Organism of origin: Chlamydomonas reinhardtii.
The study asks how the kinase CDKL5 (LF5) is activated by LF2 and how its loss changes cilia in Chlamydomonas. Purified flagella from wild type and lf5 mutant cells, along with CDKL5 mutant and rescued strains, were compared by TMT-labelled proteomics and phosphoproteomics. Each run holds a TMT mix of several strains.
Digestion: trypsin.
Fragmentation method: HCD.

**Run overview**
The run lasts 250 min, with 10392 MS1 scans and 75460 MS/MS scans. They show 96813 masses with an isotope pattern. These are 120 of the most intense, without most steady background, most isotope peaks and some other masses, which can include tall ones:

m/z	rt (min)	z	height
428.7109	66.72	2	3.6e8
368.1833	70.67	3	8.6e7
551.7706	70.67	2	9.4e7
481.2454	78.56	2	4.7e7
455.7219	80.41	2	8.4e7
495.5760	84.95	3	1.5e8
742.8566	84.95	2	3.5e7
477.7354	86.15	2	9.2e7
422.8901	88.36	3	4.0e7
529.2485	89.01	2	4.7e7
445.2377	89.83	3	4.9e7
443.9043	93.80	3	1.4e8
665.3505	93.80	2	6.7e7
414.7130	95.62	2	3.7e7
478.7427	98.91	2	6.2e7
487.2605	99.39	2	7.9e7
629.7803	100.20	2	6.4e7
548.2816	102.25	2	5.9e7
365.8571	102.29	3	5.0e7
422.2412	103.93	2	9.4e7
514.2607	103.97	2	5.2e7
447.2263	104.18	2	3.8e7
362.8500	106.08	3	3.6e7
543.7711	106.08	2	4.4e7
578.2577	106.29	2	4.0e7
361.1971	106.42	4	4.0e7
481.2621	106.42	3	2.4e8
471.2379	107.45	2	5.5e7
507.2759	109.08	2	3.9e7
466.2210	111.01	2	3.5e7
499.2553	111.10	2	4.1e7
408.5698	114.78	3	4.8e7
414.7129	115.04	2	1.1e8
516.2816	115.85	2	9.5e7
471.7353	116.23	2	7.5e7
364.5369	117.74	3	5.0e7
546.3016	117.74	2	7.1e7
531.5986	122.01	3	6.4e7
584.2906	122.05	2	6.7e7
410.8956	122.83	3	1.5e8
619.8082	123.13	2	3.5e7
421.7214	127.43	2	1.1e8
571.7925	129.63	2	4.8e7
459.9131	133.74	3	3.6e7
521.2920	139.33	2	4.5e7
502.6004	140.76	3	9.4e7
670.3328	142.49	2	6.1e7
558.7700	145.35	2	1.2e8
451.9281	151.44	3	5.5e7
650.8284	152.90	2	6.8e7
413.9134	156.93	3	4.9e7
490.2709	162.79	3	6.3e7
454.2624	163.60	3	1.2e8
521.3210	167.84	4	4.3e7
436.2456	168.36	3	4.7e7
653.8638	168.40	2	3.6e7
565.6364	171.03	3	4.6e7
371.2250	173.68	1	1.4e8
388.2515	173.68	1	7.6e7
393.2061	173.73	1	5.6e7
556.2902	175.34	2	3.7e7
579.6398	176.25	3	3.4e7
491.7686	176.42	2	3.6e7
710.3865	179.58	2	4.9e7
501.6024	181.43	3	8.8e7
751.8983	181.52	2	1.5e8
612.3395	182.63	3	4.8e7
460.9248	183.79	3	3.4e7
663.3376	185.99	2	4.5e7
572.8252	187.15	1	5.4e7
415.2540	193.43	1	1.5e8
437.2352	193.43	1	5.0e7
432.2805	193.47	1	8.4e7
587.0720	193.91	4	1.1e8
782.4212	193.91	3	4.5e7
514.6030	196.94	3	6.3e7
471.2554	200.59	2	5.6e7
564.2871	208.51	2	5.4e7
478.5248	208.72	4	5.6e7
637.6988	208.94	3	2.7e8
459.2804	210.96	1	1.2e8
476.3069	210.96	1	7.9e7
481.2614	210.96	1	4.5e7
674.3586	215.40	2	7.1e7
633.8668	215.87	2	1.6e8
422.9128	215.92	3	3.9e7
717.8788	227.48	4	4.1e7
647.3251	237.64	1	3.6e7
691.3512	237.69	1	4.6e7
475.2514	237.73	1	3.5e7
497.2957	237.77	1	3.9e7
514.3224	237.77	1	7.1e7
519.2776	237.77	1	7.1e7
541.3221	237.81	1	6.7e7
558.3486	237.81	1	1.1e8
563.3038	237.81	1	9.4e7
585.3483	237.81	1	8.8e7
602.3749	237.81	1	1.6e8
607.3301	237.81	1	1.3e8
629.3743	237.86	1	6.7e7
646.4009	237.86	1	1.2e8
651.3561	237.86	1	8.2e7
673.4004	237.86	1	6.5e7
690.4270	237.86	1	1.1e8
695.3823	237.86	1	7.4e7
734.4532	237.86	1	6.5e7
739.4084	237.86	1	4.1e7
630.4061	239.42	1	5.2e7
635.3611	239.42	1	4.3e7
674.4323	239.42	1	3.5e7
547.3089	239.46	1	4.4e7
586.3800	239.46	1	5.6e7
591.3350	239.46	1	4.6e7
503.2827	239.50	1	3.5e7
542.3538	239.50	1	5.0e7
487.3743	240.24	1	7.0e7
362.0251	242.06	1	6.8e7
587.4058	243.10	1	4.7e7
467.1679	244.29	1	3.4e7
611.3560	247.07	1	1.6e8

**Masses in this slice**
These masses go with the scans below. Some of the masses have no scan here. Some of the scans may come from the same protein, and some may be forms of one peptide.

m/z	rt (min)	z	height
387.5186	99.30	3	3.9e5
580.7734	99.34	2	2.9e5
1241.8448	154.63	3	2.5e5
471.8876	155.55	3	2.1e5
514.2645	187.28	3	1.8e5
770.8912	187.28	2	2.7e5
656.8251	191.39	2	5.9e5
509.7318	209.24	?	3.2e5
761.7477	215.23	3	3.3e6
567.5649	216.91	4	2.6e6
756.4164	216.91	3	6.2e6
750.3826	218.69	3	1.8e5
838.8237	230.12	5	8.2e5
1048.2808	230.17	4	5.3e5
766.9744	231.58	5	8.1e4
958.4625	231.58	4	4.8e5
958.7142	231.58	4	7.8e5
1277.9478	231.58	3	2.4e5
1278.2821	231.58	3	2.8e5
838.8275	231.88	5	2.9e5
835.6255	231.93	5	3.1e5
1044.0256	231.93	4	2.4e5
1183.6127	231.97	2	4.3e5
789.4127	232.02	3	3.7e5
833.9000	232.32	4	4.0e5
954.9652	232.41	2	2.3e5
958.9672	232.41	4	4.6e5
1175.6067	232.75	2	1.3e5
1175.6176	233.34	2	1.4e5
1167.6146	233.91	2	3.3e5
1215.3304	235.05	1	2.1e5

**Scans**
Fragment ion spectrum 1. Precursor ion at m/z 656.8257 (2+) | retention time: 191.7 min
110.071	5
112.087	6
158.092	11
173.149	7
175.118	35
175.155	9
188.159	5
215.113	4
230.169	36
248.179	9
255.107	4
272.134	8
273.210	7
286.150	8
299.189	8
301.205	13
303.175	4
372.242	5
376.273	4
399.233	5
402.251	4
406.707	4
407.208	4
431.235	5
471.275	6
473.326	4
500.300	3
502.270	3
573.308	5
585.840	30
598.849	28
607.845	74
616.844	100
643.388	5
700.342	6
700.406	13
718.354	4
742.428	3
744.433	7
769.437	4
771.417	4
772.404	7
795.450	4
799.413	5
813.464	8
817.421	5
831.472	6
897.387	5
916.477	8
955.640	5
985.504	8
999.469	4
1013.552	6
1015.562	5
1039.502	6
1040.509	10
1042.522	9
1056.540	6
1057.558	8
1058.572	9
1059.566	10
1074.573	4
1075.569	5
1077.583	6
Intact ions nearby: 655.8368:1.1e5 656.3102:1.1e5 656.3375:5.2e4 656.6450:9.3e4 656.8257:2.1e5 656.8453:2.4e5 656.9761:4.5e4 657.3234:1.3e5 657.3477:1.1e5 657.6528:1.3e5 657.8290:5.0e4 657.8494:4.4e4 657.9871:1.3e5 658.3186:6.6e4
Annotated peaks:
112.087: imm R-NH3
158.092: y1-NH3
175.118: y1
230.169: whole tag
286.150: y3-NH3
303.175: y3
399.233: y4-NH3
643.388: y7
700.342: b6-H3PO4
700.406: y8
799.413: b7-H3PO4
897.387: b7
916.477: y10
Match: (+229.16)-S(+79.97)SEGAGVLGAR
Conf.: 0.90

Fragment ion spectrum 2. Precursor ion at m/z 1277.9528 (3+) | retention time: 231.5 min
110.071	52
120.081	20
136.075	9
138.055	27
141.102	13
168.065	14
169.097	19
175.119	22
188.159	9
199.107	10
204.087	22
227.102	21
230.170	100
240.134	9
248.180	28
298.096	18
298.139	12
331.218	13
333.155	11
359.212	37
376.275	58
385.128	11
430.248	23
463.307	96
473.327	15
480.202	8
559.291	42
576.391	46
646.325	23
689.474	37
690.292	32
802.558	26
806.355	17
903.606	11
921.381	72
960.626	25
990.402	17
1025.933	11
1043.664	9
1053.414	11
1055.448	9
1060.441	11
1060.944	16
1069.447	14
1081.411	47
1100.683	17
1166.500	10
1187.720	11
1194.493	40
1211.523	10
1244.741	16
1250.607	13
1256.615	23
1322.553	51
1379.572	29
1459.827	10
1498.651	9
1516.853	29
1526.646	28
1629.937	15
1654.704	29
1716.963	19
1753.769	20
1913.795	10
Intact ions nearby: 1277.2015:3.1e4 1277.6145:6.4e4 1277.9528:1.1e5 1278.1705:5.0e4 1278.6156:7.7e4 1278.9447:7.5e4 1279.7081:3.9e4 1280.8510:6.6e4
Annotated peaks:
110.071: imm H
120.081: imm F
230.170: whole tag
298.096: int(C(+57.02)H)
331.218: a1
333.155: int(QGF)
359.212: b1
376.275: y1
385.128: int(C(+57.02)HS)
430.248: b2
463.307: y2
559.291: b3
576.391: y3
646.325: b4
689.474: y4
802.558: y5
806.355: b5
903.606: y6
921.381: b6
960.626: y7
1025.933: b15++
1043.664: y8-CH4SO
1053.414: a7
1060.441: b16-H2O++
1060.944: b16-NH3++
1069.447: b16++
1081.411: b7
1100.683: y9-CH4SO
1166.500: a8
1187.720: y10-CH4SO
1194.493: b8
1211.523: b20++
1244.741: y11-CH4SO
1322.553: b9
1379.572: b10
1459.827: y14-CH4SO
1498.651: a11
1516.853: y15-CH4SO
1526.646: b11
1629.937: y16-CH4SO
1654.704: b12
1716.963: y17-CH4SO
1753.769: b13
1913.795: b14
Match: (+229.16)-EAESC(+57.02)DC(+57.02)LQGFQVC(+57.02)HSLGGGTGSGM(+15.99)GTLLISK(+229.16) as its M+1 isotope
Conf.: 0.99

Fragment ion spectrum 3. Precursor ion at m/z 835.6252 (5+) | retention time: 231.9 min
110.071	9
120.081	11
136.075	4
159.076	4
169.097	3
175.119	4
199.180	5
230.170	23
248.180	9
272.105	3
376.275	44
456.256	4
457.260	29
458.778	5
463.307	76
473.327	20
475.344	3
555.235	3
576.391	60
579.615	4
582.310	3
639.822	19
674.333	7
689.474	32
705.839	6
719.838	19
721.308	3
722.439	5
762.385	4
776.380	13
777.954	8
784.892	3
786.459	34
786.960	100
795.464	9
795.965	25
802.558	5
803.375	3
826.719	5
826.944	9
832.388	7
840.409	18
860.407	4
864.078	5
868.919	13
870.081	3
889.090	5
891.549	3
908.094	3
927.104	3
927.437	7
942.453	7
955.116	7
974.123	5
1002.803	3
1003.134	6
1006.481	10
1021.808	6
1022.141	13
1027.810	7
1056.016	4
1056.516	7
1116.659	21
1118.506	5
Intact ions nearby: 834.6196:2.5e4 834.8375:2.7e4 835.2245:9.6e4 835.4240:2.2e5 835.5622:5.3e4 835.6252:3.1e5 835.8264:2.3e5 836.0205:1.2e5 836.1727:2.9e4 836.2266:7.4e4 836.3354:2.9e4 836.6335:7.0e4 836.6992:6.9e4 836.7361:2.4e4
Annotated peaks:
110.071: imm H
120.081: imm F
159.076: int(GT)
230.170: whole tag
376.275: y1
458.778: b4++
463.307: y2
576.391: y3
582.310: b6++
639.822: b7++
689.474: y4
719.838: b8++
776.380: b9++
802.558: y5
803.375: b16+++
832.388: b17+++
840.409: b10++
860.407: b11-NH3++
868.919: b11++
870.081: b18+++
889.090: b19+++
908.094: b20+++
927.104: b21+++
927.437: b21+++ isotope
942.453: b12++
1006.481: b13++
1027.810: b25+++
1056.016: b14++
1056.516: b14++ isotope
Match: (+229.16)-K(+229.16)EAESC(+57.02)DC(+57.02)LQGFQVC(+57.02)HSLGGGTGSGMGTLLISK(+229.16) as its M+2 isotope
Conf.: 0.99

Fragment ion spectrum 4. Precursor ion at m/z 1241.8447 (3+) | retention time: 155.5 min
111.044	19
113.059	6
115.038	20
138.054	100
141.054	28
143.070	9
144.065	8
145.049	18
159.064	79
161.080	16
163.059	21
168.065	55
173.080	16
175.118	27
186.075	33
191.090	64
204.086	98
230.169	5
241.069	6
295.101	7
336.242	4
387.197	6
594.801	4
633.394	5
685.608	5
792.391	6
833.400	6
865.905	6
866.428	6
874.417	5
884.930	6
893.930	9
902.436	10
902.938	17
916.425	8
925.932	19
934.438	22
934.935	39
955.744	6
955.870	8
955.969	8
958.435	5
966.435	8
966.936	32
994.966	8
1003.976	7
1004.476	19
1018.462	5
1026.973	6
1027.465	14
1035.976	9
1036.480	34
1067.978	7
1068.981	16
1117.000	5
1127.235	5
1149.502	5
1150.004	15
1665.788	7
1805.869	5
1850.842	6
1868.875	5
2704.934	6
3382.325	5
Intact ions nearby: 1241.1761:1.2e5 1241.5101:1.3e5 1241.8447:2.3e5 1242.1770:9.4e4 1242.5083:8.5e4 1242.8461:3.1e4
Annotated peaks: nothing assigned
Match: none found

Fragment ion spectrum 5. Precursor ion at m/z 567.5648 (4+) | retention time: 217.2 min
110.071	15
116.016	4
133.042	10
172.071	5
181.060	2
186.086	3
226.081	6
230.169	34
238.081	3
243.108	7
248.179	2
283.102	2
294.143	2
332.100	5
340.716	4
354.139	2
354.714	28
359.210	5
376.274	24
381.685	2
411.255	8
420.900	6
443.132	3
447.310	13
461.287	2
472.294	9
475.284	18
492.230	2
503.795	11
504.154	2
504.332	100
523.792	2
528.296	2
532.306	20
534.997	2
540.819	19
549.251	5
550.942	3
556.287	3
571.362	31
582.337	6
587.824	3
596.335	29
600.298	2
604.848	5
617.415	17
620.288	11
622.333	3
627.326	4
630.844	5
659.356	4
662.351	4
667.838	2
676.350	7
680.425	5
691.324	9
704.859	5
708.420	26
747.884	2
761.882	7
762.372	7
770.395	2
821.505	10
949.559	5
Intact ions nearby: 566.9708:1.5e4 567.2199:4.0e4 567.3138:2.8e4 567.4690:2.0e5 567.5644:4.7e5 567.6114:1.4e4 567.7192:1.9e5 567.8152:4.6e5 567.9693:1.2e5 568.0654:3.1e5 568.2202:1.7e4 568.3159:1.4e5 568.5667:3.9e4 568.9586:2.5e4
Annotated peaks:
110.071: imm H
133.042: imm C(cam)
172.071: int(GN)
186.086: int(QG)
230.169: whole tag
243.108: int(NQ)
332.100: int(C(+57.02)GN)
354.714: b4++
359.210: b1
376.274: y1
411.255: b5++
447.310: y2
472.294: b2
475.284: b6++
503.795: b7++
504.332: y3
523.792: b8-NH3++
532.306: b8++
571.362: b3
587.824: b9-NH3++
596.335: b9++
617.415: y4
667.838: b10-NH3++
676.350: b10++
680.425: a4
704.859: b11++
708.420: b4
761.882: b12++
821.505: b5
949.559: b6
Match: (+229.16)-EIVHIQGGQC(+57.02)GNQIGAK(+229.16)
Conf.: 0.99

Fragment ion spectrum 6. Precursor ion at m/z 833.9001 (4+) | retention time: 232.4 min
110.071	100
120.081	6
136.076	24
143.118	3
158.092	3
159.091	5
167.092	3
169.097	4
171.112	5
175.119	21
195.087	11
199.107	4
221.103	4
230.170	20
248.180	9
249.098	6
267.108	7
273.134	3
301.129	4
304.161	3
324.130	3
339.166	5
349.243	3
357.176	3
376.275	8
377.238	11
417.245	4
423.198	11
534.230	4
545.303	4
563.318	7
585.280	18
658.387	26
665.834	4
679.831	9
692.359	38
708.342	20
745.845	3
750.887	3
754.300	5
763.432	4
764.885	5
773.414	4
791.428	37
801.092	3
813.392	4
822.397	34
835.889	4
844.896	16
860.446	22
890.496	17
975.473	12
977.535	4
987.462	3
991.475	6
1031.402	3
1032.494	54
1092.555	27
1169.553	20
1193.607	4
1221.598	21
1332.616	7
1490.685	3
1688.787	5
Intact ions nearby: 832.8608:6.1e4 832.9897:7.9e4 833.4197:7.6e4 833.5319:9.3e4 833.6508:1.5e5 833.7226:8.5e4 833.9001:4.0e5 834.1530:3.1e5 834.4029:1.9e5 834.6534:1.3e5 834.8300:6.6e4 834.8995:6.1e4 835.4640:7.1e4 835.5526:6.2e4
Annotated peaks:
110.071: imm H
120.081: imm F
136.076: imm Y
143.118: int(GI-CO)
158.092: y1-NH3
159.091: imm W
167.092: int(HG-CO)
171.112: int(GI)
175.119: y1
195.087: int(HG)
199.107: int(PT)
230.170: whole tag
249.098: int(EH-H2O)
267.108: int(EH)
273.134: int(YH-CO)
301.129: int(YH)
304.161: y2
324.130: int(EHG)
349.243: a1
357.176: int(DLQ)
377.238: b1
417.245: y3
423.198: int(HGID)
545.303: y4
563.318: b2
585.280: y10++
658.387: y5
679.831: b9++
692.359: b3
708.342: b10++
745.845: y13++
763.432: a4
764.885: b11++
773.414: y6
791.428: b4
813.392: b12-H2O++
822.397: b12++
835.889: y15-H2O++
844.896: y15++
860.446: y7
890.496: b5
975.473: y8
977.535: b6
987.462: y18++
991.475: b16-H2O++
1032.494: y9
1092.555: b7
1169.553: y10
1193.607: a8
1221.598: b8
1332.616: y11
1490.685: y13
1688.787: y15
Match: (+229.16)-FWEVVSDEHGIDPTGTYHGDSDLQLER as its M+1 isotope
Conf.: 0.99

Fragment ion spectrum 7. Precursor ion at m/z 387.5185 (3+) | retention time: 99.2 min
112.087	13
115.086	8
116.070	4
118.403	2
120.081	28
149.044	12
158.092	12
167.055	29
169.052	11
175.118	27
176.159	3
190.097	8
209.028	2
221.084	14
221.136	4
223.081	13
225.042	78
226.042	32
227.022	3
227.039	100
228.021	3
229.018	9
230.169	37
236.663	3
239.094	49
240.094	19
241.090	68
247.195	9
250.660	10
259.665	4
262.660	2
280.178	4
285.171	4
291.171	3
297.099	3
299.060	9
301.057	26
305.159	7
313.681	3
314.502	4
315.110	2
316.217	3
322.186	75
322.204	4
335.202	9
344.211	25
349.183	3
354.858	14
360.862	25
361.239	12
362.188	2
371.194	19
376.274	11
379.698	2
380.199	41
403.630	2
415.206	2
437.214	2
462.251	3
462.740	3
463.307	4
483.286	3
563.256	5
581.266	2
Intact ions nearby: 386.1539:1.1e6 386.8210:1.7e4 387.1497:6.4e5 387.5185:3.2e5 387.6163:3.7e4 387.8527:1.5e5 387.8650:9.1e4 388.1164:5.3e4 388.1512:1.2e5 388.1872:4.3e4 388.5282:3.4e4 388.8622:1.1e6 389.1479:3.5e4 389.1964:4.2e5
Annotated peaks:
112.087: imm R-NH3
120.081: imm F
158.092: y1-NH3
175.118: y1
221.084: y5+++
230.169: whole tag
250.660: b2++
285.171: b3-H3PO4++
305.159: y2-NH3
313.681: b4-H3PO4++
316.217: a1
322.186: y2
344.211: b1
354.858: precursor-H3PO4+++
371.194: b5-H3PO4++
437.214: y3
483.286: b2-NH3
563.256: y5-H3PO4
Match: (+229.16)-NRS(+79.97)GDFR
Conf.: 0.95

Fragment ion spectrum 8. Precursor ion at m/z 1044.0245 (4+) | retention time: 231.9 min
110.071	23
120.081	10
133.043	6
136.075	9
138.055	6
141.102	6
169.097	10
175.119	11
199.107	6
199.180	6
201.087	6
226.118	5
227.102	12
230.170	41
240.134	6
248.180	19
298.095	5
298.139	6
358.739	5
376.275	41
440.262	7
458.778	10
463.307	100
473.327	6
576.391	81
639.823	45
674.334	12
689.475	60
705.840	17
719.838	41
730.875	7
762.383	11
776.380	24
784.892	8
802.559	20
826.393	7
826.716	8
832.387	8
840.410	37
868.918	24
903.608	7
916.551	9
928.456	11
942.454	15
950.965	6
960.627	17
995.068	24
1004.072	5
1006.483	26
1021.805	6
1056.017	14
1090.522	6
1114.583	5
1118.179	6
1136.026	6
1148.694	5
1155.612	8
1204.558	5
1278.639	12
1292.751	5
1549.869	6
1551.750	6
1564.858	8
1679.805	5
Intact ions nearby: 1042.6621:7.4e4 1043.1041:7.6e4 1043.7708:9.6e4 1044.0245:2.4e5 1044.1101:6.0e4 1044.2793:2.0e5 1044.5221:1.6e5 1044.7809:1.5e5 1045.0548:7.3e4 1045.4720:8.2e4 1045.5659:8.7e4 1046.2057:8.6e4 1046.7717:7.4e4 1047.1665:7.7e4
Annotated peaks:
110.071: imm H
120.081: imm F
133.043: imm C(cam)
201.087: int(EA)
230.170: whole tag
298.095: int(C(+57.02)H)
358.739: b2++
376.275: y1
458.778: b4++
463.307: y2
576.391: y3
639.823: b7++
689.475: y4
719.838: b8++
776.380: b9++
802.559: y5
832.387: b17+++
840.410: b10++
868.918: b11++
903.608: y6
916.551: b4
942.454: b12++
960.627: y7
1006.483: b13++
1056.017: b14++
1136.026: b15++
1148.694: y9
1204.558: b16++
1278.639: b7
1292.751: y11
1551.750: b9
1564.858: y15
1679.805: b10
Match: (+229.16)-K(+229.16)EAESC(+57.02)DC(+57.02)LQGFQVC(+57.02)HSLGGGTGSGMGTLLISK(+229.16) as its M+1 isotope
Conf.: 0.99

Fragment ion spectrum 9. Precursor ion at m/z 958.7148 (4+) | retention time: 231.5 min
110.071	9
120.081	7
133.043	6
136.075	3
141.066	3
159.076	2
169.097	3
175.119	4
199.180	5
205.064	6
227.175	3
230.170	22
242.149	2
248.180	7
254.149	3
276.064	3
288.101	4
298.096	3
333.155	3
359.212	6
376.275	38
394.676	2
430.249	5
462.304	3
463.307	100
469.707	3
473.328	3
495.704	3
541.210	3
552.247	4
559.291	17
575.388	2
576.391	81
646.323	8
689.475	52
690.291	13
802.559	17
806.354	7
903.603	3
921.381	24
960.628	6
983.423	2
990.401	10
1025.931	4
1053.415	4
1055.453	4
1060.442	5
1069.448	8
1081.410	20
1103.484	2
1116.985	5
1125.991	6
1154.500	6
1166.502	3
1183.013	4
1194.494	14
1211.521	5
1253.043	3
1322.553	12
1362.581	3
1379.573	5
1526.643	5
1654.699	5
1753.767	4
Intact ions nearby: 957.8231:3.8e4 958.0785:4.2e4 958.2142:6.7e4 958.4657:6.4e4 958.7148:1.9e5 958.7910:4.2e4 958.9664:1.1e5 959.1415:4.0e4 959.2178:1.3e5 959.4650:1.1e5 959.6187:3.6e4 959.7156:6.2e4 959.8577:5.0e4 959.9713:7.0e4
Annotated peaks:
110.071: imm H
120.081: imm F
133.043: imm C(cam)
141.066: int(GT-H2O)
159.076: int(GT)
199.180: int(LL-CO)
205.064: int(GM(+15.99))
227.175: int(LL)
230.170: whole tag
242.149: int(LQ)
276.064: int(C(+57.02)D)
298.096: int(C(+57.02)H)
333.155: int(QGF)
359.212: b1
376.275: y1
430.249: b2
463.307: y2
559.291: b3
576.391: y3
646.323: b4
689.475: y4
802.559: y5
806.354: b5
903.603: y6
921.381: b6
960.628: y7
1025.931: b15++
1053.415: a7
1060.442: b16-H2O++
1069.448: b16++
1081.410: b7
1116.985: b17-H2O++
1125.991: b17++
1154.500: b18++
1166.502: a8
1183.013: b19++
1194.494: b8
1211.521: b20++
1253.043: b21-H2O++
1322.553: b9
1362.581: b24++
1379.573: b10
1526.643: b11
1654.699: b12
1753.767: b13
Match: (+229.16)-EAESC(+57.02)DC(+57.02)LQGFQVC(+57.02)HSLGGGTGSGM(+15.99)GTLLISK(+229.16) as its M+1 isotope
Conf.: 0.99

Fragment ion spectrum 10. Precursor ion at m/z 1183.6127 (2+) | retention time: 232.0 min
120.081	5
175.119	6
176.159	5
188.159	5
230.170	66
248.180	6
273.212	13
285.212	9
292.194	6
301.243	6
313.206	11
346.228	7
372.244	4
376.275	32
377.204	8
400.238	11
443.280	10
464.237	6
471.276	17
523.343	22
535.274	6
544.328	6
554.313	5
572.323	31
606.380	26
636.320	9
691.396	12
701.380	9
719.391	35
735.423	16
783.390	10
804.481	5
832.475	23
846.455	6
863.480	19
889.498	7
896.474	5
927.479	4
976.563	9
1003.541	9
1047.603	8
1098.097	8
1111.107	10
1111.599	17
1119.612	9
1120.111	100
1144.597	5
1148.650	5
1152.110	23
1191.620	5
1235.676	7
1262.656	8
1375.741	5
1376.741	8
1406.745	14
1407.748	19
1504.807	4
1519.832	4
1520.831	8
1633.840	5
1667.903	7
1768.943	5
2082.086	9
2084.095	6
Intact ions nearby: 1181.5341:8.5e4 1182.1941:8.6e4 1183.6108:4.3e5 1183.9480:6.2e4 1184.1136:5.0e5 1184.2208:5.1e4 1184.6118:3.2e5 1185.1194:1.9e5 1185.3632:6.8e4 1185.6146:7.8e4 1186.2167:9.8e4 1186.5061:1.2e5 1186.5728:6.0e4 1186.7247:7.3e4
Annotated peaks:
120.081: imm F
230.170: whole tag
376.275: y1
377.204: b1
400.238: b2-CH4SO
464.237: b2
471.276: b3-CH4SO
523.343: y2
535.274: b3
572.323: b4-CH4SO
606.380: y3-CH4SO
636.320: b4
719.391: b5-CH4SO
735.423: y4-CH4SO
783.390: b5
832.475: b6-CH4SO
863.480: y5-CH4SO
889.498: b7-CH4SO
896.474: b6
927.479: y5
976.563: y6-CH4SO
1003.541: b8-CH4SO
1047.603: y7-CH4SO
1111.599: y7
1148.650: y8-CH4SO
1191.620: b10-CH4SO
1235.676: y9-CH4SO
1262.656: b11-CH4SO
1375.741: b12-CH4SO
1376.741: b12-CH4SO isotope
1406.745: y11-CH4SO
1407.748: y11-CH4SO isotope
1519.832: y12-CH4SO
1520.831: y12-CH4SO isotope
Match: (+229.16)-M(+15.99)SATFIGNSTAIQEM(+15.99)FK(+229.16)
Conf.: 0.99

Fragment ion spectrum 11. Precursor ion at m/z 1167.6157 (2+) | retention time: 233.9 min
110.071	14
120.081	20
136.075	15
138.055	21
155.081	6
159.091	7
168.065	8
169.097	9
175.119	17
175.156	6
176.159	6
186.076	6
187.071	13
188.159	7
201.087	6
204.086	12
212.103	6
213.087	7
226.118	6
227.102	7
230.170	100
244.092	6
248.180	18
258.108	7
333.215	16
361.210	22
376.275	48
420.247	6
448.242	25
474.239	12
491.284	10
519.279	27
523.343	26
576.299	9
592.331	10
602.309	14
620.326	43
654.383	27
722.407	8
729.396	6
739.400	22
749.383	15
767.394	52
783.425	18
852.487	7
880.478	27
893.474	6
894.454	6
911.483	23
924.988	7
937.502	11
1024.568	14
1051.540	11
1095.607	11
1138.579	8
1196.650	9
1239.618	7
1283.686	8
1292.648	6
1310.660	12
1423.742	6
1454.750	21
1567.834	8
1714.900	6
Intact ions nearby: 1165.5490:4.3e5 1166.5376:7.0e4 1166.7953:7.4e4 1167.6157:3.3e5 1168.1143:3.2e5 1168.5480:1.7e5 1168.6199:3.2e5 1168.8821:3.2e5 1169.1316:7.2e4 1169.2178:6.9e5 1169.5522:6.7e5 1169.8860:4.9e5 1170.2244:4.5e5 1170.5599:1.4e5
Annotated peaks:
120.081: imm F
230.170: whole tag
258.108: int(QE)
333.215: a1
361.210: b1
376.275: y1
420.247: a2
448.242: b2
491.284: a3
519.279: b3
523.343: y2
592.331: a4
620.326: b4
654.383: y3
739.400: a5
749.383: b5-H2O
767.394: b5
783.425: y4
852.487: a6
880.478: b6
893.474: y5-H2O
894.454: y5-NH3
911.483: y5
937.502: b7
1024.568: y6
1051.540: b8
1095.607: y7
1138.579: b9
1196.650: y8
1239.618: b10
1283.686: y9
1292.648: b11-H2O
1310.660: b11
1423.742: b12
1454.750: y11
1567.834: y12
1714.900: y13
Match: (+229.16)-MSATFIGNSTAIQEMFK(+229.16)
Conf.: 0.99

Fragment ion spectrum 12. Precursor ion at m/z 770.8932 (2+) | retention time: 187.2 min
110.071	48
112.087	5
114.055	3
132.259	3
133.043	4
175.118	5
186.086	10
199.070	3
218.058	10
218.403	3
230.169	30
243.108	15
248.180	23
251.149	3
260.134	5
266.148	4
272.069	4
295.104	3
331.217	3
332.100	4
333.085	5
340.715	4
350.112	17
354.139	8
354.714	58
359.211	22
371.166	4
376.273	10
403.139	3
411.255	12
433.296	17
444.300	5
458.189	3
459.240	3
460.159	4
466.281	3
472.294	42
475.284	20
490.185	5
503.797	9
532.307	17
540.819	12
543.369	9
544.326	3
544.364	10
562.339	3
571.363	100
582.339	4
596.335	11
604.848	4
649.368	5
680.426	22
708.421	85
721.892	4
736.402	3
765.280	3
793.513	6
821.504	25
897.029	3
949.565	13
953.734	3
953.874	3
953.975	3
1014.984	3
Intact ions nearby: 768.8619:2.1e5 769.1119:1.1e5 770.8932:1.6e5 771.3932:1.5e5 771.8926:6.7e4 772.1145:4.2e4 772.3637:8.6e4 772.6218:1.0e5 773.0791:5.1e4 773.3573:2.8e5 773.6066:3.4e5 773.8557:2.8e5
Against scan 5, this peptide measures about 726.46 Da lighter. Recurring here: scan 5's b3, b4, b5, b6, b6++, b7++, b8++ and b9++.
Annotated peaks:
110.071: imm H
133.043: imm C(cam)
186.086: int(QG)
218.058: int(C(+57.02)G)
230.169: whole tag
243.108: int(QGG)
251.149: int(HI)
331.217: a1
332.100: y3-H2O
333.085: y3-NH3
350.112: y3
359.211: b1
371.166: int(QGGQ)
403.139: int(GGQC(+57.02))
444.300: a2
460.159: y4-H2O
466.281: b6-H2O++
472.294: b2
475.284: b6++
503.797: b7++
532.307: b8++
543.369: a3
571.363: b3
596.335: b9++
680.426: a4
708.421: b4
793.513: a5
821.504: b5
949.565: b6
Match: (+229.16)-EIVHIQGGQC(+57.02)GN
Conf.: 0.99

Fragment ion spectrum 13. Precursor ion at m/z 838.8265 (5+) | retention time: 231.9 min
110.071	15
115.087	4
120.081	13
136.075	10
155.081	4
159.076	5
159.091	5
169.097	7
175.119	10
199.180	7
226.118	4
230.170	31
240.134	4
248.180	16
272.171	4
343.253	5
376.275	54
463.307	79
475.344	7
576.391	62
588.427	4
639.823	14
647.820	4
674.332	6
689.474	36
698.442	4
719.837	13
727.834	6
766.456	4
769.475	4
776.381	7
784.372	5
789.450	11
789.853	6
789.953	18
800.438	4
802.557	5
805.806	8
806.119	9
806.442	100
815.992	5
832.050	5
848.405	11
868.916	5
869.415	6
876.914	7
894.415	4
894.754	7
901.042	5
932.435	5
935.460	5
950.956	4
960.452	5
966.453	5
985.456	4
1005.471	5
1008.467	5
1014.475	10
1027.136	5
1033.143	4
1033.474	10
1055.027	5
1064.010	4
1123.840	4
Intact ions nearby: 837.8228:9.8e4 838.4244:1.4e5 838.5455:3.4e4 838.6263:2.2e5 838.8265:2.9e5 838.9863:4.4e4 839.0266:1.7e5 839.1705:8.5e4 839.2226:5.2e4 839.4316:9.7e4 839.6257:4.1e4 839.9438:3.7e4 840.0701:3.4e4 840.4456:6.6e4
Annotated peaks:
110.071: imm H
120.081: imm F
159.076: int(GT)
230.170: whole tag
376.275: y1
463.307: y2
576.391: y3
639.823: b7++
689.474: y4
719.837: b8++
776.381: b9++
802.557: y5
868.916: b11++
869.415: b11++ isotope
Match: (+229.16)-K(+229.16)EAESC(+57.02)DC(+57.02)LQGFQVC(+57.02)HSLGGGTGSGM(+15.99)GTLLISK(+229.16) as its M+2 isotope
Conf.: 0.85
Next best: anything else 0.15

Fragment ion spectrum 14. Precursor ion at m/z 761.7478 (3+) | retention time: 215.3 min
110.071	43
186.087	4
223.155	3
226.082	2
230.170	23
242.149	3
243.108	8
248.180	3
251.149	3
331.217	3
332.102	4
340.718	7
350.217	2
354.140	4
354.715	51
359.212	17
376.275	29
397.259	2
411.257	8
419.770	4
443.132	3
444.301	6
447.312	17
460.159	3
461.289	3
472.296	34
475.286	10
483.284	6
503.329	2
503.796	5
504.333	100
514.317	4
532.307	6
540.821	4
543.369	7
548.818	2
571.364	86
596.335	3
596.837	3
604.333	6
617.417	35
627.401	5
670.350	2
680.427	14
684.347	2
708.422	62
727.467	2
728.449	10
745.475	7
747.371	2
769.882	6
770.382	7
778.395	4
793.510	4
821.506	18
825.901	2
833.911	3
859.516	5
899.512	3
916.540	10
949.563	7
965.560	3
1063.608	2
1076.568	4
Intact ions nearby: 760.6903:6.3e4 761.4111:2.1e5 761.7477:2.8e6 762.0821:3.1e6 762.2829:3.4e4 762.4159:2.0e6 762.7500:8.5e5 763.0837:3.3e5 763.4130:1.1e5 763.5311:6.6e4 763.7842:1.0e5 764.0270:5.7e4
Annotated peaks: nothing assigned
Match: unknown

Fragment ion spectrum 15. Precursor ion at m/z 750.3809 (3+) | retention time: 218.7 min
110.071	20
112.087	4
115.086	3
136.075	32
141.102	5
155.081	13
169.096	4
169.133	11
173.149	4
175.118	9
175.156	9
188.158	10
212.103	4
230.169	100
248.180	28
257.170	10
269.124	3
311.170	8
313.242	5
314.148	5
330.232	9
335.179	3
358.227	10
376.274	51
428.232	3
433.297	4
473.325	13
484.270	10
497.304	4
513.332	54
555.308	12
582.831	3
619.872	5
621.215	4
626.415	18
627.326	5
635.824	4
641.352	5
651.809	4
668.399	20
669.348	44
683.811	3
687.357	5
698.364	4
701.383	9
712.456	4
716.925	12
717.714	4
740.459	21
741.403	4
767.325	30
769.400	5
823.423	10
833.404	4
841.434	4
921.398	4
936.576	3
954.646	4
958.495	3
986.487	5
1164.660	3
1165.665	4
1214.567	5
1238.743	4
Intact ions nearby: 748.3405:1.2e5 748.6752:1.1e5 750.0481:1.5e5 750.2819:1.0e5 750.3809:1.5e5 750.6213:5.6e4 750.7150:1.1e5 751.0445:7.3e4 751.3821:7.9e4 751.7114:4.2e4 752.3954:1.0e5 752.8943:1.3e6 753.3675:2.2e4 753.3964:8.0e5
Annotated peaks:
110.071: imm H
136.075: imm Y
155.081: int(PG)
212.103: int(NP)
230.169: whole tag
257.170: y2++
269.124: int(NPG)
311.170: int(PVN)
330.232: a1
358.227: b1
376.274: y1
484.270: b3-H3PO4
497.304: y7++
513.332: y2
555.308: b4-H3PO4
582.831: y10++
626.415: y3
669.348: b5-H3PO4
740.459: y4
741.403: y13++
767.325: b5
823.423: b7-H3PO4
921.398: b7
936.576: y6
986.487: b8-H3PO4
1164.660: y10
1165.665: y10 isotope
1214.567: b12-H3PO4
Match: (+229.16)-QGS(+79.97)ANPGYGGGGPVNLHK(+229.16) as its M+1 isotope
Conf.: 0.99

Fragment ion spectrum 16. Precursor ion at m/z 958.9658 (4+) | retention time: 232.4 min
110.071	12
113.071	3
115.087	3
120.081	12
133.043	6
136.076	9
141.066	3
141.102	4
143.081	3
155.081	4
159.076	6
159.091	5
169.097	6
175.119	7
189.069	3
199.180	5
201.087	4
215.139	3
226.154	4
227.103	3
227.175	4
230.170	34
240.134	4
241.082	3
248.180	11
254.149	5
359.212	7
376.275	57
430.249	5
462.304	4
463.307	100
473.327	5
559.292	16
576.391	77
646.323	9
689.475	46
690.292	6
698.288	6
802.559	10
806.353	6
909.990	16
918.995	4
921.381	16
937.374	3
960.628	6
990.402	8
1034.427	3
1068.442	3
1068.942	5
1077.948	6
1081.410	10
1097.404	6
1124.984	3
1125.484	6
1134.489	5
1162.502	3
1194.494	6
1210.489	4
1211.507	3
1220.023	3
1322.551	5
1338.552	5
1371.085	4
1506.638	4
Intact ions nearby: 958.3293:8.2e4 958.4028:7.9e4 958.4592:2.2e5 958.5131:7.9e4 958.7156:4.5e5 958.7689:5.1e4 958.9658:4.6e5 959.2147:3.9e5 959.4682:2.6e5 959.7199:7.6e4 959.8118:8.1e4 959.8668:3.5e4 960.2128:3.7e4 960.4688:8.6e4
Annotated peaks:
110.071: imm H
120.081: imm F
133.043: imm C(cam)
141.066: int(GT-H2O)
159.076: int(GT)
199.180: int(LL-CO)
201.087: int(AE)
215.139: int(TL)
227.175: int(LL)
230.170: whole tag
359.212: b1
376.275: y1
430.249: b2
463.307: y2
559.292: b3
576.391: y3
646.323: b4
689.475: y4
802.559: y5
806.353: b5
921.381: b6
960.628: y7
1081.410: b7
1194.494: b8
1322.551: b9
Match: (+229.16)-EAESC(+57.02)DC(+57.02)LQGFQVC(+57.02)HSLGGGTGSGM(+15.99)GTLLISK(+229.16) as its M+2 isotope
Conf.: 0.95

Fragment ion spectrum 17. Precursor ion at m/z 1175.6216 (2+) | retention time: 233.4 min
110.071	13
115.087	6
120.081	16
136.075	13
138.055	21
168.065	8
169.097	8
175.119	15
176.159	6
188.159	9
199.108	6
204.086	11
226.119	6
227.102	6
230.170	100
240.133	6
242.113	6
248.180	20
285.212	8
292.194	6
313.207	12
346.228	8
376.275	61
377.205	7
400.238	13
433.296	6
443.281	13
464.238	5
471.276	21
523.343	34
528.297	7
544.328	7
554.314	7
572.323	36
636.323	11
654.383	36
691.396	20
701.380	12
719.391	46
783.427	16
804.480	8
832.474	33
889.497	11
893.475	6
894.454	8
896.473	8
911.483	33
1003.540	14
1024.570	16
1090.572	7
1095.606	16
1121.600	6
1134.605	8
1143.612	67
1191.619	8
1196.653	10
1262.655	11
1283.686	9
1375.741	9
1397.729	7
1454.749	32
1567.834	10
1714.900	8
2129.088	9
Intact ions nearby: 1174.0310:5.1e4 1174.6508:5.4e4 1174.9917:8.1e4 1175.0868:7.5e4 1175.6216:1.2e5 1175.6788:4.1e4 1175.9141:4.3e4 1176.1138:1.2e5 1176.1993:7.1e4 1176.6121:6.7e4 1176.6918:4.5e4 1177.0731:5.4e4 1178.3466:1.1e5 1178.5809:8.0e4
Relative to scan 10, the neutral mass is about 15.98 Da lighter. Shared peaks include that scan's b1, b2, b4, b6, y1 and y2. Shifted by that mass: that scan's y5 to 911.483, y7 to 1095.606.
Annotated peaks:
120.081: imm F
230.170: whole tag
376.275: y1
377.205: b1
400.238: b2-CH4SO
464.238: b2
471.276: b3-CH4SO
523.343: y2
572.323: b4-CH4SO
636.323: b4
654.383: y3
719.391: b5-CH4SO
783.427: y4
832.474: b6-CH4SO
889.497: b7-CH4SO
893.475: y5-H2O
894.454: y5-NH3
896.473: b6
911.483: y5
1003.540: b8-CH4SO
1024.570: y6
1090.572: b9-CH4SO
1095.606: y7
1143.612: precursor-CH4SO++
1191.619: b10-CH4SO
1196.653: y8
1262.655: b11-CH4SO
1283.686: y9
1375.741: b12-CH4SO
1397.729: y10
1454.749: y11
1567.834: y12
1714.900: y13
Match: (+229.16)-M(+15.99)SATFIGNSTAIQEMFK(+229.16)
Conf.: 0.90

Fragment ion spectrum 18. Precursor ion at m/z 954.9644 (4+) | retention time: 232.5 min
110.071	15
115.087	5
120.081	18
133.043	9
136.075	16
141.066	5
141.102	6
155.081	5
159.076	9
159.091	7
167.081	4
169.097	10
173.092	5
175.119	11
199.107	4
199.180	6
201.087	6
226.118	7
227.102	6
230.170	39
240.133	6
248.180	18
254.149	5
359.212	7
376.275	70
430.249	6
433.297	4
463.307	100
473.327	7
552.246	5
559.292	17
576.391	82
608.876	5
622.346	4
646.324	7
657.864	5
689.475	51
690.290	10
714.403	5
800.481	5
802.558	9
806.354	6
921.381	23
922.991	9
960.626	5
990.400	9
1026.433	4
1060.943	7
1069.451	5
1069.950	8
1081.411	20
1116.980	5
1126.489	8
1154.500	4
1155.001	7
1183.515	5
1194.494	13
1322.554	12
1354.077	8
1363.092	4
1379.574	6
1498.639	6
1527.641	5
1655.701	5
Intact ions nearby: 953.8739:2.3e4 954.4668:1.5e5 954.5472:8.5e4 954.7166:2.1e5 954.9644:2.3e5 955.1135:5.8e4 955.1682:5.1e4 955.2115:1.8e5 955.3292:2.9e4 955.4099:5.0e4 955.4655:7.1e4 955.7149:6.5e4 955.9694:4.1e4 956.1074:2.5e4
Annotated peaks:
110.071: imm H
120.081: imm F
133.043: imm C(cam)
141.066: int(GT-H2O)
159.076: int(GT)
173.092: int(AE-CO)
201.087: int(AE)
230.170: whole tag
359.212: b1
376.275: y1
430.249: b2
463.307: y2
559.292: b3
576.391: y3
646.324: b4
689.475: y4
802.558: y5
806.354: b5
921.381: b6
960.626: y7
1060.943: b16-NH3++
1069.451: b16++
1069.950: b16++ isotope
1081.411: b7
1116.980: b17-H2O++
1154.500: b18++
1155.001: b18++ isotope
1194.494: b8
1322.554: b9
1354.077: b24-NH3++
1379.574: b10
Match: (+229.16)-EAESC(+57.02)DC(+57.02)LQGFQVC(+57.02)HSLGGGTGSGMGTLLISK(+229.16) as its M+2 isotope
Conf.: 0.95

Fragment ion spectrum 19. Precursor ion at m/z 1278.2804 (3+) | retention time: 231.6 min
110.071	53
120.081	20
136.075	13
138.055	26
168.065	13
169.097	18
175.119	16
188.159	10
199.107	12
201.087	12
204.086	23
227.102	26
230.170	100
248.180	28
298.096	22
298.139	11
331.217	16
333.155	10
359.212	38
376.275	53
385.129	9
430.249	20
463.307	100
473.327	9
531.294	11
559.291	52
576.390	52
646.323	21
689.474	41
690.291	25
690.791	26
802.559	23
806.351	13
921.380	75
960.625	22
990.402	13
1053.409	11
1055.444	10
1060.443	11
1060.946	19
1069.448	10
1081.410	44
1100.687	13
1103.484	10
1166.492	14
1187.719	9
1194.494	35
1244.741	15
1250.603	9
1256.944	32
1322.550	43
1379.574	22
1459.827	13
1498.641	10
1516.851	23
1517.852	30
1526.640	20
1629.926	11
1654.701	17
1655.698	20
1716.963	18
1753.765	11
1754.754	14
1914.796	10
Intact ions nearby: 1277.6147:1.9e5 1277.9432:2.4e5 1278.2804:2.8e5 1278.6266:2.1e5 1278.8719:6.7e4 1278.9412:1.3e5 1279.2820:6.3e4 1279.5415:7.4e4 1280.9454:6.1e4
Annotated peaks:
110.071: imm H
120.081: imm F
201.087: int(AE)
230.170: whole tag
298.096: int(C(+57.02)H)
331.217: a1
333.155: int(QGF)
359.212: b1
376.275: y1
385.129: int(C(+57.02)HS)
430.249: b2
463.307: y2
531.294: a3
559.291: b3
576.390: y3
646.323: b4
689.474: y4
802.559: y5
806.351: b5
921.380: b6
960.625: y7
1053.409: a7
1060.443: b16-H2O++
1060.946: b16-H2O++ isotope
1069.448: b16++
1081.410: b7
1100.687: y9-CH4SO
1166.492: a8
1187.719: y10-CH4SO
1194.494: b8
1244.741: y11-CH4SO
1322.550: b9
1379.574: b10
1459.827: y14-CH4SO
1498.641: a11
1516.851: y15-CH4SO
1517.852: y15-CH4SO isotope
1526.640: b11
1629.926: y16-CH4SO
1654.701: b12
1655.698: b12 isotope
1716.963: y17-CH4SO
1753.765: b13
1754.754: b13 isotope
Match: (+229.16)-EAESC(+57.02)DC(+57.02)LQGFQVC(+57.02)HSLGGGTGSGM(+15.99)GTLLISK(+229.16) as its M+2 isotope
Conf.: 0.99

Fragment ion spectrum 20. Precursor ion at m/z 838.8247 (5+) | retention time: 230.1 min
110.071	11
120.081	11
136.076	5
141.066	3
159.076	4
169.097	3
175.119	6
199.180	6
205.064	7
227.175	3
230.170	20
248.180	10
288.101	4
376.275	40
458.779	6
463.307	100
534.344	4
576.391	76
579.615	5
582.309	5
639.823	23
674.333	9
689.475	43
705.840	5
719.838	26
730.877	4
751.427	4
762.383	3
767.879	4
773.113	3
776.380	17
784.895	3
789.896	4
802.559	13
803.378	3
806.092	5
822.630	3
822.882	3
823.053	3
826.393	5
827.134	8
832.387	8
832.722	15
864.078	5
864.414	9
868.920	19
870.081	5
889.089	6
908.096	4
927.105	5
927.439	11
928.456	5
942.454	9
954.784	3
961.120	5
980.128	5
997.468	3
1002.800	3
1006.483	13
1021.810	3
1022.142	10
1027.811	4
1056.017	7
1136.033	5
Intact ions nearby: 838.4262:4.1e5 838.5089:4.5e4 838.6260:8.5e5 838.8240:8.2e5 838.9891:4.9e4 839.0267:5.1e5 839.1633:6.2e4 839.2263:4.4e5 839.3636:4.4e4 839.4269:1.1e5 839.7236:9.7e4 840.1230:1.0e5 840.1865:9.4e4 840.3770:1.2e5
Annotated peaks:
110.071: imm H
120.081: imm F
141.066: int(GT-H2O)
159.076: int(GT)
199.180: int(LL-CO)
205.064: int(GM(+15.99))
227.175: int(LL)
230.170: whole tag
376.275: y1
458.779: b4++
463.307: y2
576.391: y3
582.309: b6++
639.823: b7++
689.475: y4
719.838: b8++
776.380: b9++
802.559: y5
803.378: b16+++
832.387: b17+++
832.722: b17+++ isotope
868.920: b11++
870.081: b18+++
889.089: b19+++
908.096: b20+++
927.105: b21+++
927.439: b21+++ isotope
942.454: b12++
1006.483: b13++
1027.811: b25+++
1056.017: b14++
1136.033: b15++
Match: (+229.16)-K(+229.16)EAESC(+57.02)DC(+57.02)LQGFQVC(+57.02)HSLGGGTGSGM(+15.99)GTLLISK(+229.16) as its M+2 isotope
Conf.: 0.98

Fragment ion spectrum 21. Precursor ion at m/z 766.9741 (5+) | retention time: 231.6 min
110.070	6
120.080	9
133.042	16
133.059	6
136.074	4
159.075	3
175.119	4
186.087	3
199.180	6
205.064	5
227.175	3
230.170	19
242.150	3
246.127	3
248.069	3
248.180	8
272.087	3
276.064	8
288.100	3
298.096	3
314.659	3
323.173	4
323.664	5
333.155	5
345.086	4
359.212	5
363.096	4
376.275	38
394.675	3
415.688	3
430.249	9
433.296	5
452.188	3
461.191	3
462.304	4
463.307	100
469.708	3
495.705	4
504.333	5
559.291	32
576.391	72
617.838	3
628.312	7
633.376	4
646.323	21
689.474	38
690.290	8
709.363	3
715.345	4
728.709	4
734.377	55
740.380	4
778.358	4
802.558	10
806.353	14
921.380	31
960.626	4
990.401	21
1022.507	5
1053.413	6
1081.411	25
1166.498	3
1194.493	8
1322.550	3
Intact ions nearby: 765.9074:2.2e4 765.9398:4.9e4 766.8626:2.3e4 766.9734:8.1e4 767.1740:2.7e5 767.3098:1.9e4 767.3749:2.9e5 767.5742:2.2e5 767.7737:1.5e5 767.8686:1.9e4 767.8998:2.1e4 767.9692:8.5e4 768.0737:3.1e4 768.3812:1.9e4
Annotated peaks:
110.070: imm H
120.080: imm F
133.042: imm C(cam)
159.075: int(GT)
186.087: int(QG)
199.180: int(LL-CO)
205.064: int(GM(+15.99))
227.175: int(LL)
230.170: whole tag
242.150: int(LQ)
248.069: int(SC(+57.02))
276.064: int(C(+57.02)D)
298.096: int(C(+57.02)H)
333.155: int(QGF)
345.086: int(SC(+57.02)D-H2O)
359.212: b1
363.096: int(SC(+57.02)D)
376.275: y1
430.249: b2
463.307: y2
559.291: b3
576.391: y3
628.312: b4-H2O
646.323: b4
689.474: y4
778.358: a5
802.558: y5
806.353: b5
921.380: b6
960.626: y7
1053.413: a7
1081.411: b7
1166.498: a8
1194.493: b8
1322.550: b9
Match: (+229.16)-EAESC(+57.02)DC(+57.02)LQGFQVC(+57.02)HSLGGGTGSGM(+15.99)GTLLISK(+229.16)
Conf.: 0.90

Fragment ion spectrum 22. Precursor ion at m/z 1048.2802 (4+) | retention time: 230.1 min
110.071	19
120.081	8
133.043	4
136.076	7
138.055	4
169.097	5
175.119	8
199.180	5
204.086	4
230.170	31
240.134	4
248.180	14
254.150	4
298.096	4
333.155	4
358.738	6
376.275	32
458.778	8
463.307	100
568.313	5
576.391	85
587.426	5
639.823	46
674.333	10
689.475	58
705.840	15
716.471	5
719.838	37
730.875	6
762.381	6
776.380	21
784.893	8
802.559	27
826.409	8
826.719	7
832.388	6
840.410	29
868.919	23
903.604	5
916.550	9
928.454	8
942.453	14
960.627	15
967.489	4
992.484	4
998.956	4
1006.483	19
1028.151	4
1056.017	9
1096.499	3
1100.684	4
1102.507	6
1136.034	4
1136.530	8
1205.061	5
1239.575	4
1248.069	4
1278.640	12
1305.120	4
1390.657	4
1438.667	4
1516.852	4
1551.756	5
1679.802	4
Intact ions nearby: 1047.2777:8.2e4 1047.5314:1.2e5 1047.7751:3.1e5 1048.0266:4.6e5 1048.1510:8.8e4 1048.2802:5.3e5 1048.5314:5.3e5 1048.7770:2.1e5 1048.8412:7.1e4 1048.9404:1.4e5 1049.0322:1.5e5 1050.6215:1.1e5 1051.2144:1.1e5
Annotated peaks:
110.071: imm H
120.081: imm F
133.043: imm C(cam)
230.170: whole tag
298.096: int(C(+57.02)H)
333.155: int(QGF)
358.738: b2++
376.275: y1
458.778: b4++
463.307: y2
576.391: y3
587.426: b1
639.823: b7++
689.475: y4
716.471: b2
719.838: b8++
776.380: b9++
802.559: y5
832.388: b17+++
840.410: b10++
868.919: b11++
903.604: y6
916.550: b4
942.453: b12++
960.627: y7
1006.483: b13++
1056.017: b14++
1100.684: y9-CH4SO
1136.034: b15++
1136.530: b15++ isotope
1239.575: b17-NH3++
1248.069: b17++
1278.640: b7
1438.667: b8
1516.852: y15-CH4SO
1551.756: b9
1679.802: b10
Match: (+229.16)-K(+229.16)EAESC(+57.02)DC(+57.02)LQGFQVC(+57.02)HSLGGGTGSGM(+15.99)GTLLISK(+229.16) as its M+2 isotope
Conf.: 0.99

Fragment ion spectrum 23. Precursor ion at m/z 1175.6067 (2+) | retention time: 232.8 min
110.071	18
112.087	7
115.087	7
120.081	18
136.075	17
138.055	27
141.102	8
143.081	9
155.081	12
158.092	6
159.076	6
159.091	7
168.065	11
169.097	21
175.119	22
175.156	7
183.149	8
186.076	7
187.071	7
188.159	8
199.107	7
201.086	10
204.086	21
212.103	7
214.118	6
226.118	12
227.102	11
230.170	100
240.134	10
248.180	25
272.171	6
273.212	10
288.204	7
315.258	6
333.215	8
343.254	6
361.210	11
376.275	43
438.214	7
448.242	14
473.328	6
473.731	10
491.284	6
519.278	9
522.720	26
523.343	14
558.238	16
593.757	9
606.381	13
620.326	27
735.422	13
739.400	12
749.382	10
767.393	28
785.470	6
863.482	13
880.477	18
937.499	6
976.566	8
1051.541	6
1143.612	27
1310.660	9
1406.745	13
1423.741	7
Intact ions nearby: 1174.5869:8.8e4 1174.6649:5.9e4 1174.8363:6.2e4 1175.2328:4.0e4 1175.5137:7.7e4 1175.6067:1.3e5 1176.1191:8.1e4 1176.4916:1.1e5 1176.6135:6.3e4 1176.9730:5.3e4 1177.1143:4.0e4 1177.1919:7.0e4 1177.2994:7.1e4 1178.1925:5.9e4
Relative to scan 10, the neutral mass is about 16.01 Da lighter. Shared peaks include scan 10's y1 and y2. Shifted by that mass: that scan's b5 to 767.393, b6 to 880.477.
Annotated peaks:
120.081: imm F
230.170: whole tag
333.215: a1
361.210: b1
376.275: y1
448.242: b2
491.284: a3
519.278: b3
523.343: y2
606.381: y3-CH4SO
620.326: b4
735.422: y4-CH4SO
739.400: a5
749.382: b5-H2O
767.393: b5
863.482: y5-CH4SO
880.477: b6
937.499: b7
976.566: y6-CH4SO
1051.541: b8
1143.612: precursor-CH4SO++
1310.660: b11
1406.745: y11-CH4SO
1423.741: b12
Match: (+229.16)-MSATFIGNSTAIQEM(+15.99)FK(+229.16)
Conf.: 0.90

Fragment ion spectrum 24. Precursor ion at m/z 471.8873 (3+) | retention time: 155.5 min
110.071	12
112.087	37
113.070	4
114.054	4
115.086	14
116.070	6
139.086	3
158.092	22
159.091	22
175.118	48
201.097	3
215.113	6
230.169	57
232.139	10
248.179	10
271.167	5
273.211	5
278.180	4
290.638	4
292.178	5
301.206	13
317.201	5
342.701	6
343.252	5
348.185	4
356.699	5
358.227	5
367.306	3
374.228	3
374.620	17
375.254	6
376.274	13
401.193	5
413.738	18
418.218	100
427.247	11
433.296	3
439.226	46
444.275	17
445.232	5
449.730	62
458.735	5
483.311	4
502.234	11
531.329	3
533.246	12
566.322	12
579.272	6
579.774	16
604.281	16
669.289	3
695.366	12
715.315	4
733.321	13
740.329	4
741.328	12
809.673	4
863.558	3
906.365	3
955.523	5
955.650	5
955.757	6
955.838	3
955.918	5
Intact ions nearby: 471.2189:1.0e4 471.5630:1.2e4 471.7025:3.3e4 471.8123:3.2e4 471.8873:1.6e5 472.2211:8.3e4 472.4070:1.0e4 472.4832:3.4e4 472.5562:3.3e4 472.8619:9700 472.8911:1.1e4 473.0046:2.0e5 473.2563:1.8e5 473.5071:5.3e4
Annotated peaks:
112.087: imm R-NH3
158.092: y1-NH3
159.091: imm W
175.118: y1
201.097: y3-NH3++
215.113: y2-NH3
230.169: whole tag
232.139: y2
273.211: a1
292.178: b4-H3PO4++
301.206: b1
356.699: b5-H3PO4++
358.227: b2
401.193: y3-NH3
418.218: y3
427.247: b3-H3PO4
439.226: precursor-H3PO4+++
449.730: b7-H3PO4++
533.246: y4
604.281: y5
715.315: y6-H2O
733.321: y6
Match: (+229.16)-AGS(+79.97)READWGR
Conf.: 0.99

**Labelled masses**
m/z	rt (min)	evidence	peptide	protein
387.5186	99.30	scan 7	(+229.16)-NRS(+79.97)GDFR	MI domain-containing protein (A0A2K3CNL9)
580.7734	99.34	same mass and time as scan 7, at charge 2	(+229.16)-NRS(+79.97)GDFR	MI domain-containing protein (A0A2K3CNL9)
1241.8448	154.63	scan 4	unknown	-
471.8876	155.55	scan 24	(+229.16)-AGS(+79.97)READWGR	MI domain-containing protein (A0A2K3CNL9)
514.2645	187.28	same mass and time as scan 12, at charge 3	(+229.16)-EIVHIQGGQC(+57.02)GN	TUBB1
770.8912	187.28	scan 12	(+229.16)-EIVHIQGGQC(+57.02)GN	TUBB1
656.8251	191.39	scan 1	(+229.16)-S(+79.97)SEGAGVLGAR	-
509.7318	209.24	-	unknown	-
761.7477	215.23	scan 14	unknown	-
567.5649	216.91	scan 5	(+229.16)-EIVHIQGGQC(+57.02)GNQIGAK(+229.16)	TUBB1
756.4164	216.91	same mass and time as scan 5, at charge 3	(+229.16)-EIVHIQGGQC(+57.02)GNQIGAK(+229.16)	TUBB1
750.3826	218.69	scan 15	(+229.16)-QGS(+79.97)ANPGYGGGGPVNLHK(+229.16) as its M+1 isotope	MI domain-containing protein (A0A2K3CNL9)
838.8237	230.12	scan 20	(+229.16)-K(+229.16)EAESC(+57.02)DC(+57.02)LQGFQVC(+57.02)HSLGGGTGSGM(+15.99)GTLLISK(+229.16) as its M+2 isotope	TUBB1
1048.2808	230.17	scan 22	(+229.16)-K(+229.16)EAESC(+57.02)DC(+57.02)LQGFQVC(+57.02)HSLGGGTGSGM(+15.99)GTLLISK(+229.16) as its M+2 isotope	TUBB1
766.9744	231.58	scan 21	(+229.16)-EAESC(+57.02)DC(+57.02)LQGFQVC(+57.02)HSLGGGTGSGM(+15.99)GTLLISK(+229.16)	TUBB1
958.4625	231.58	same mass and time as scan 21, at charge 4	(+229.16)-EAESC(+57.02)DC(+57.02)LQGFQVC(+57.02)HSLGGGTGSGM(+15.99)GTLLISK(+229.16)	TUBB1
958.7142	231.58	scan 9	(+229.16)-EAESC(+57.02)DC(+57.02)LQGFQVC(+57.02)HSLGGGTGSGM(+15.99)GTLLISK(+229.16) as its M+1 isotope	TUBB1
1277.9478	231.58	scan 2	(+229.16)-EAESC(+57.02)DC(+57.02)LQGFQVC(+57.02)HSLGGGTGSGM(+15.99)GTLLISK(+229.16) as its M+1 isotope	TUBB1
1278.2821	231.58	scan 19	(+229.16)-EAESC(+57.02)DC(+57.02)LQGFQVC(+57.02)HSLGGGTGSGM(+15.99)GTLLISK(+229.16) as its M+2 isotope	TUBB1
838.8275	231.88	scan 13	(+229.16)-K(+229.16)EAESC(+57.02)DC(+57.02)LQGFQVC(+57.02)HSLGGGTGSGM(+15.99)GTLLISK(+229.16) as its M+2 isotope	TUBB1
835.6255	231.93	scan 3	(+229.16)-K(+229.16)EAESC(+57.02)DC(+57.02)LQGFQVC(+57.02)HSLGGGTGSGMGTLLISK(+229.16) as its M+2 isotope	TUBB1
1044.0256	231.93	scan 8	(+229.16)-K(+229.16)EAESC(+57.02)DC(+57.02)LQGFQVC(+57.02)HSLGGGTGSGMGTLLISK(+229.16) as its M+1 isotope	TUBB1
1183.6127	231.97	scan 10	(+229.16)-M(+15.99)SATFIGNSTAIQEM(+15.99)FK(+229.16)	TUBB1
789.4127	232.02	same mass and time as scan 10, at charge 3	(+229.16)-M(+15.99)SATFIGNSTAIQEM(+15.99)FK(+229.16)	TUBB1
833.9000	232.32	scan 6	(+229.16)-FWEVVSDEHGIDPTGTYHGDSDLQLER as its M+1 isotope	TUBB1
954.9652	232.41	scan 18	(+229.16)-EAESC(+57.02)DC(+57.02)LQGFQVC(+57.02)HSLGGGTGSGMGTLLISK(+229.16) as its M+2 isotope	TUBB1
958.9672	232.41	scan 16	(+229.16)-EAESC(+57.02)DC(+57.02)LQGFQVC(+57.02)HSLGGGTGSGM(+15.99)GTLLISK(+229.16) as its M+2 isotope	TUBB1
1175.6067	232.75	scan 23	(+229.16)-MSATFIGNSTAIQEM(+15.99)FK(+229.16)	TUBB1
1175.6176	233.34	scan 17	(+229.16)-M(+15.99)SATFIGNSTAIQEMFK(+229.16)	TUBB1
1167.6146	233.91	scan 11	(+229.16)-MSATFIGNSTAIQEMFK(+229.16)	TUBB1
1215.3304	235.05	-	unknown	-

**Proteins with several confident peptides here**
- Scans 2, 3, 5, 6, 8, 9, 10, 11, 12, 13, 16, 17, 18, 19, 20, 21, 22 and 23: 6 peptides of Tubulin beta-1/beta-2 chain (TUBB1, P04690). These scans cover residues 3-46, 122-154 and 363-379 of its 443 residues.
- Scans 7, 15 and 24: 3 peptides of MI domain-containing protein (CHLRE_17g696250v5, A0A2K3CNL9). These scans cover residues 990-999, 1004-1010 and 1078-1095 of its 1774 residues.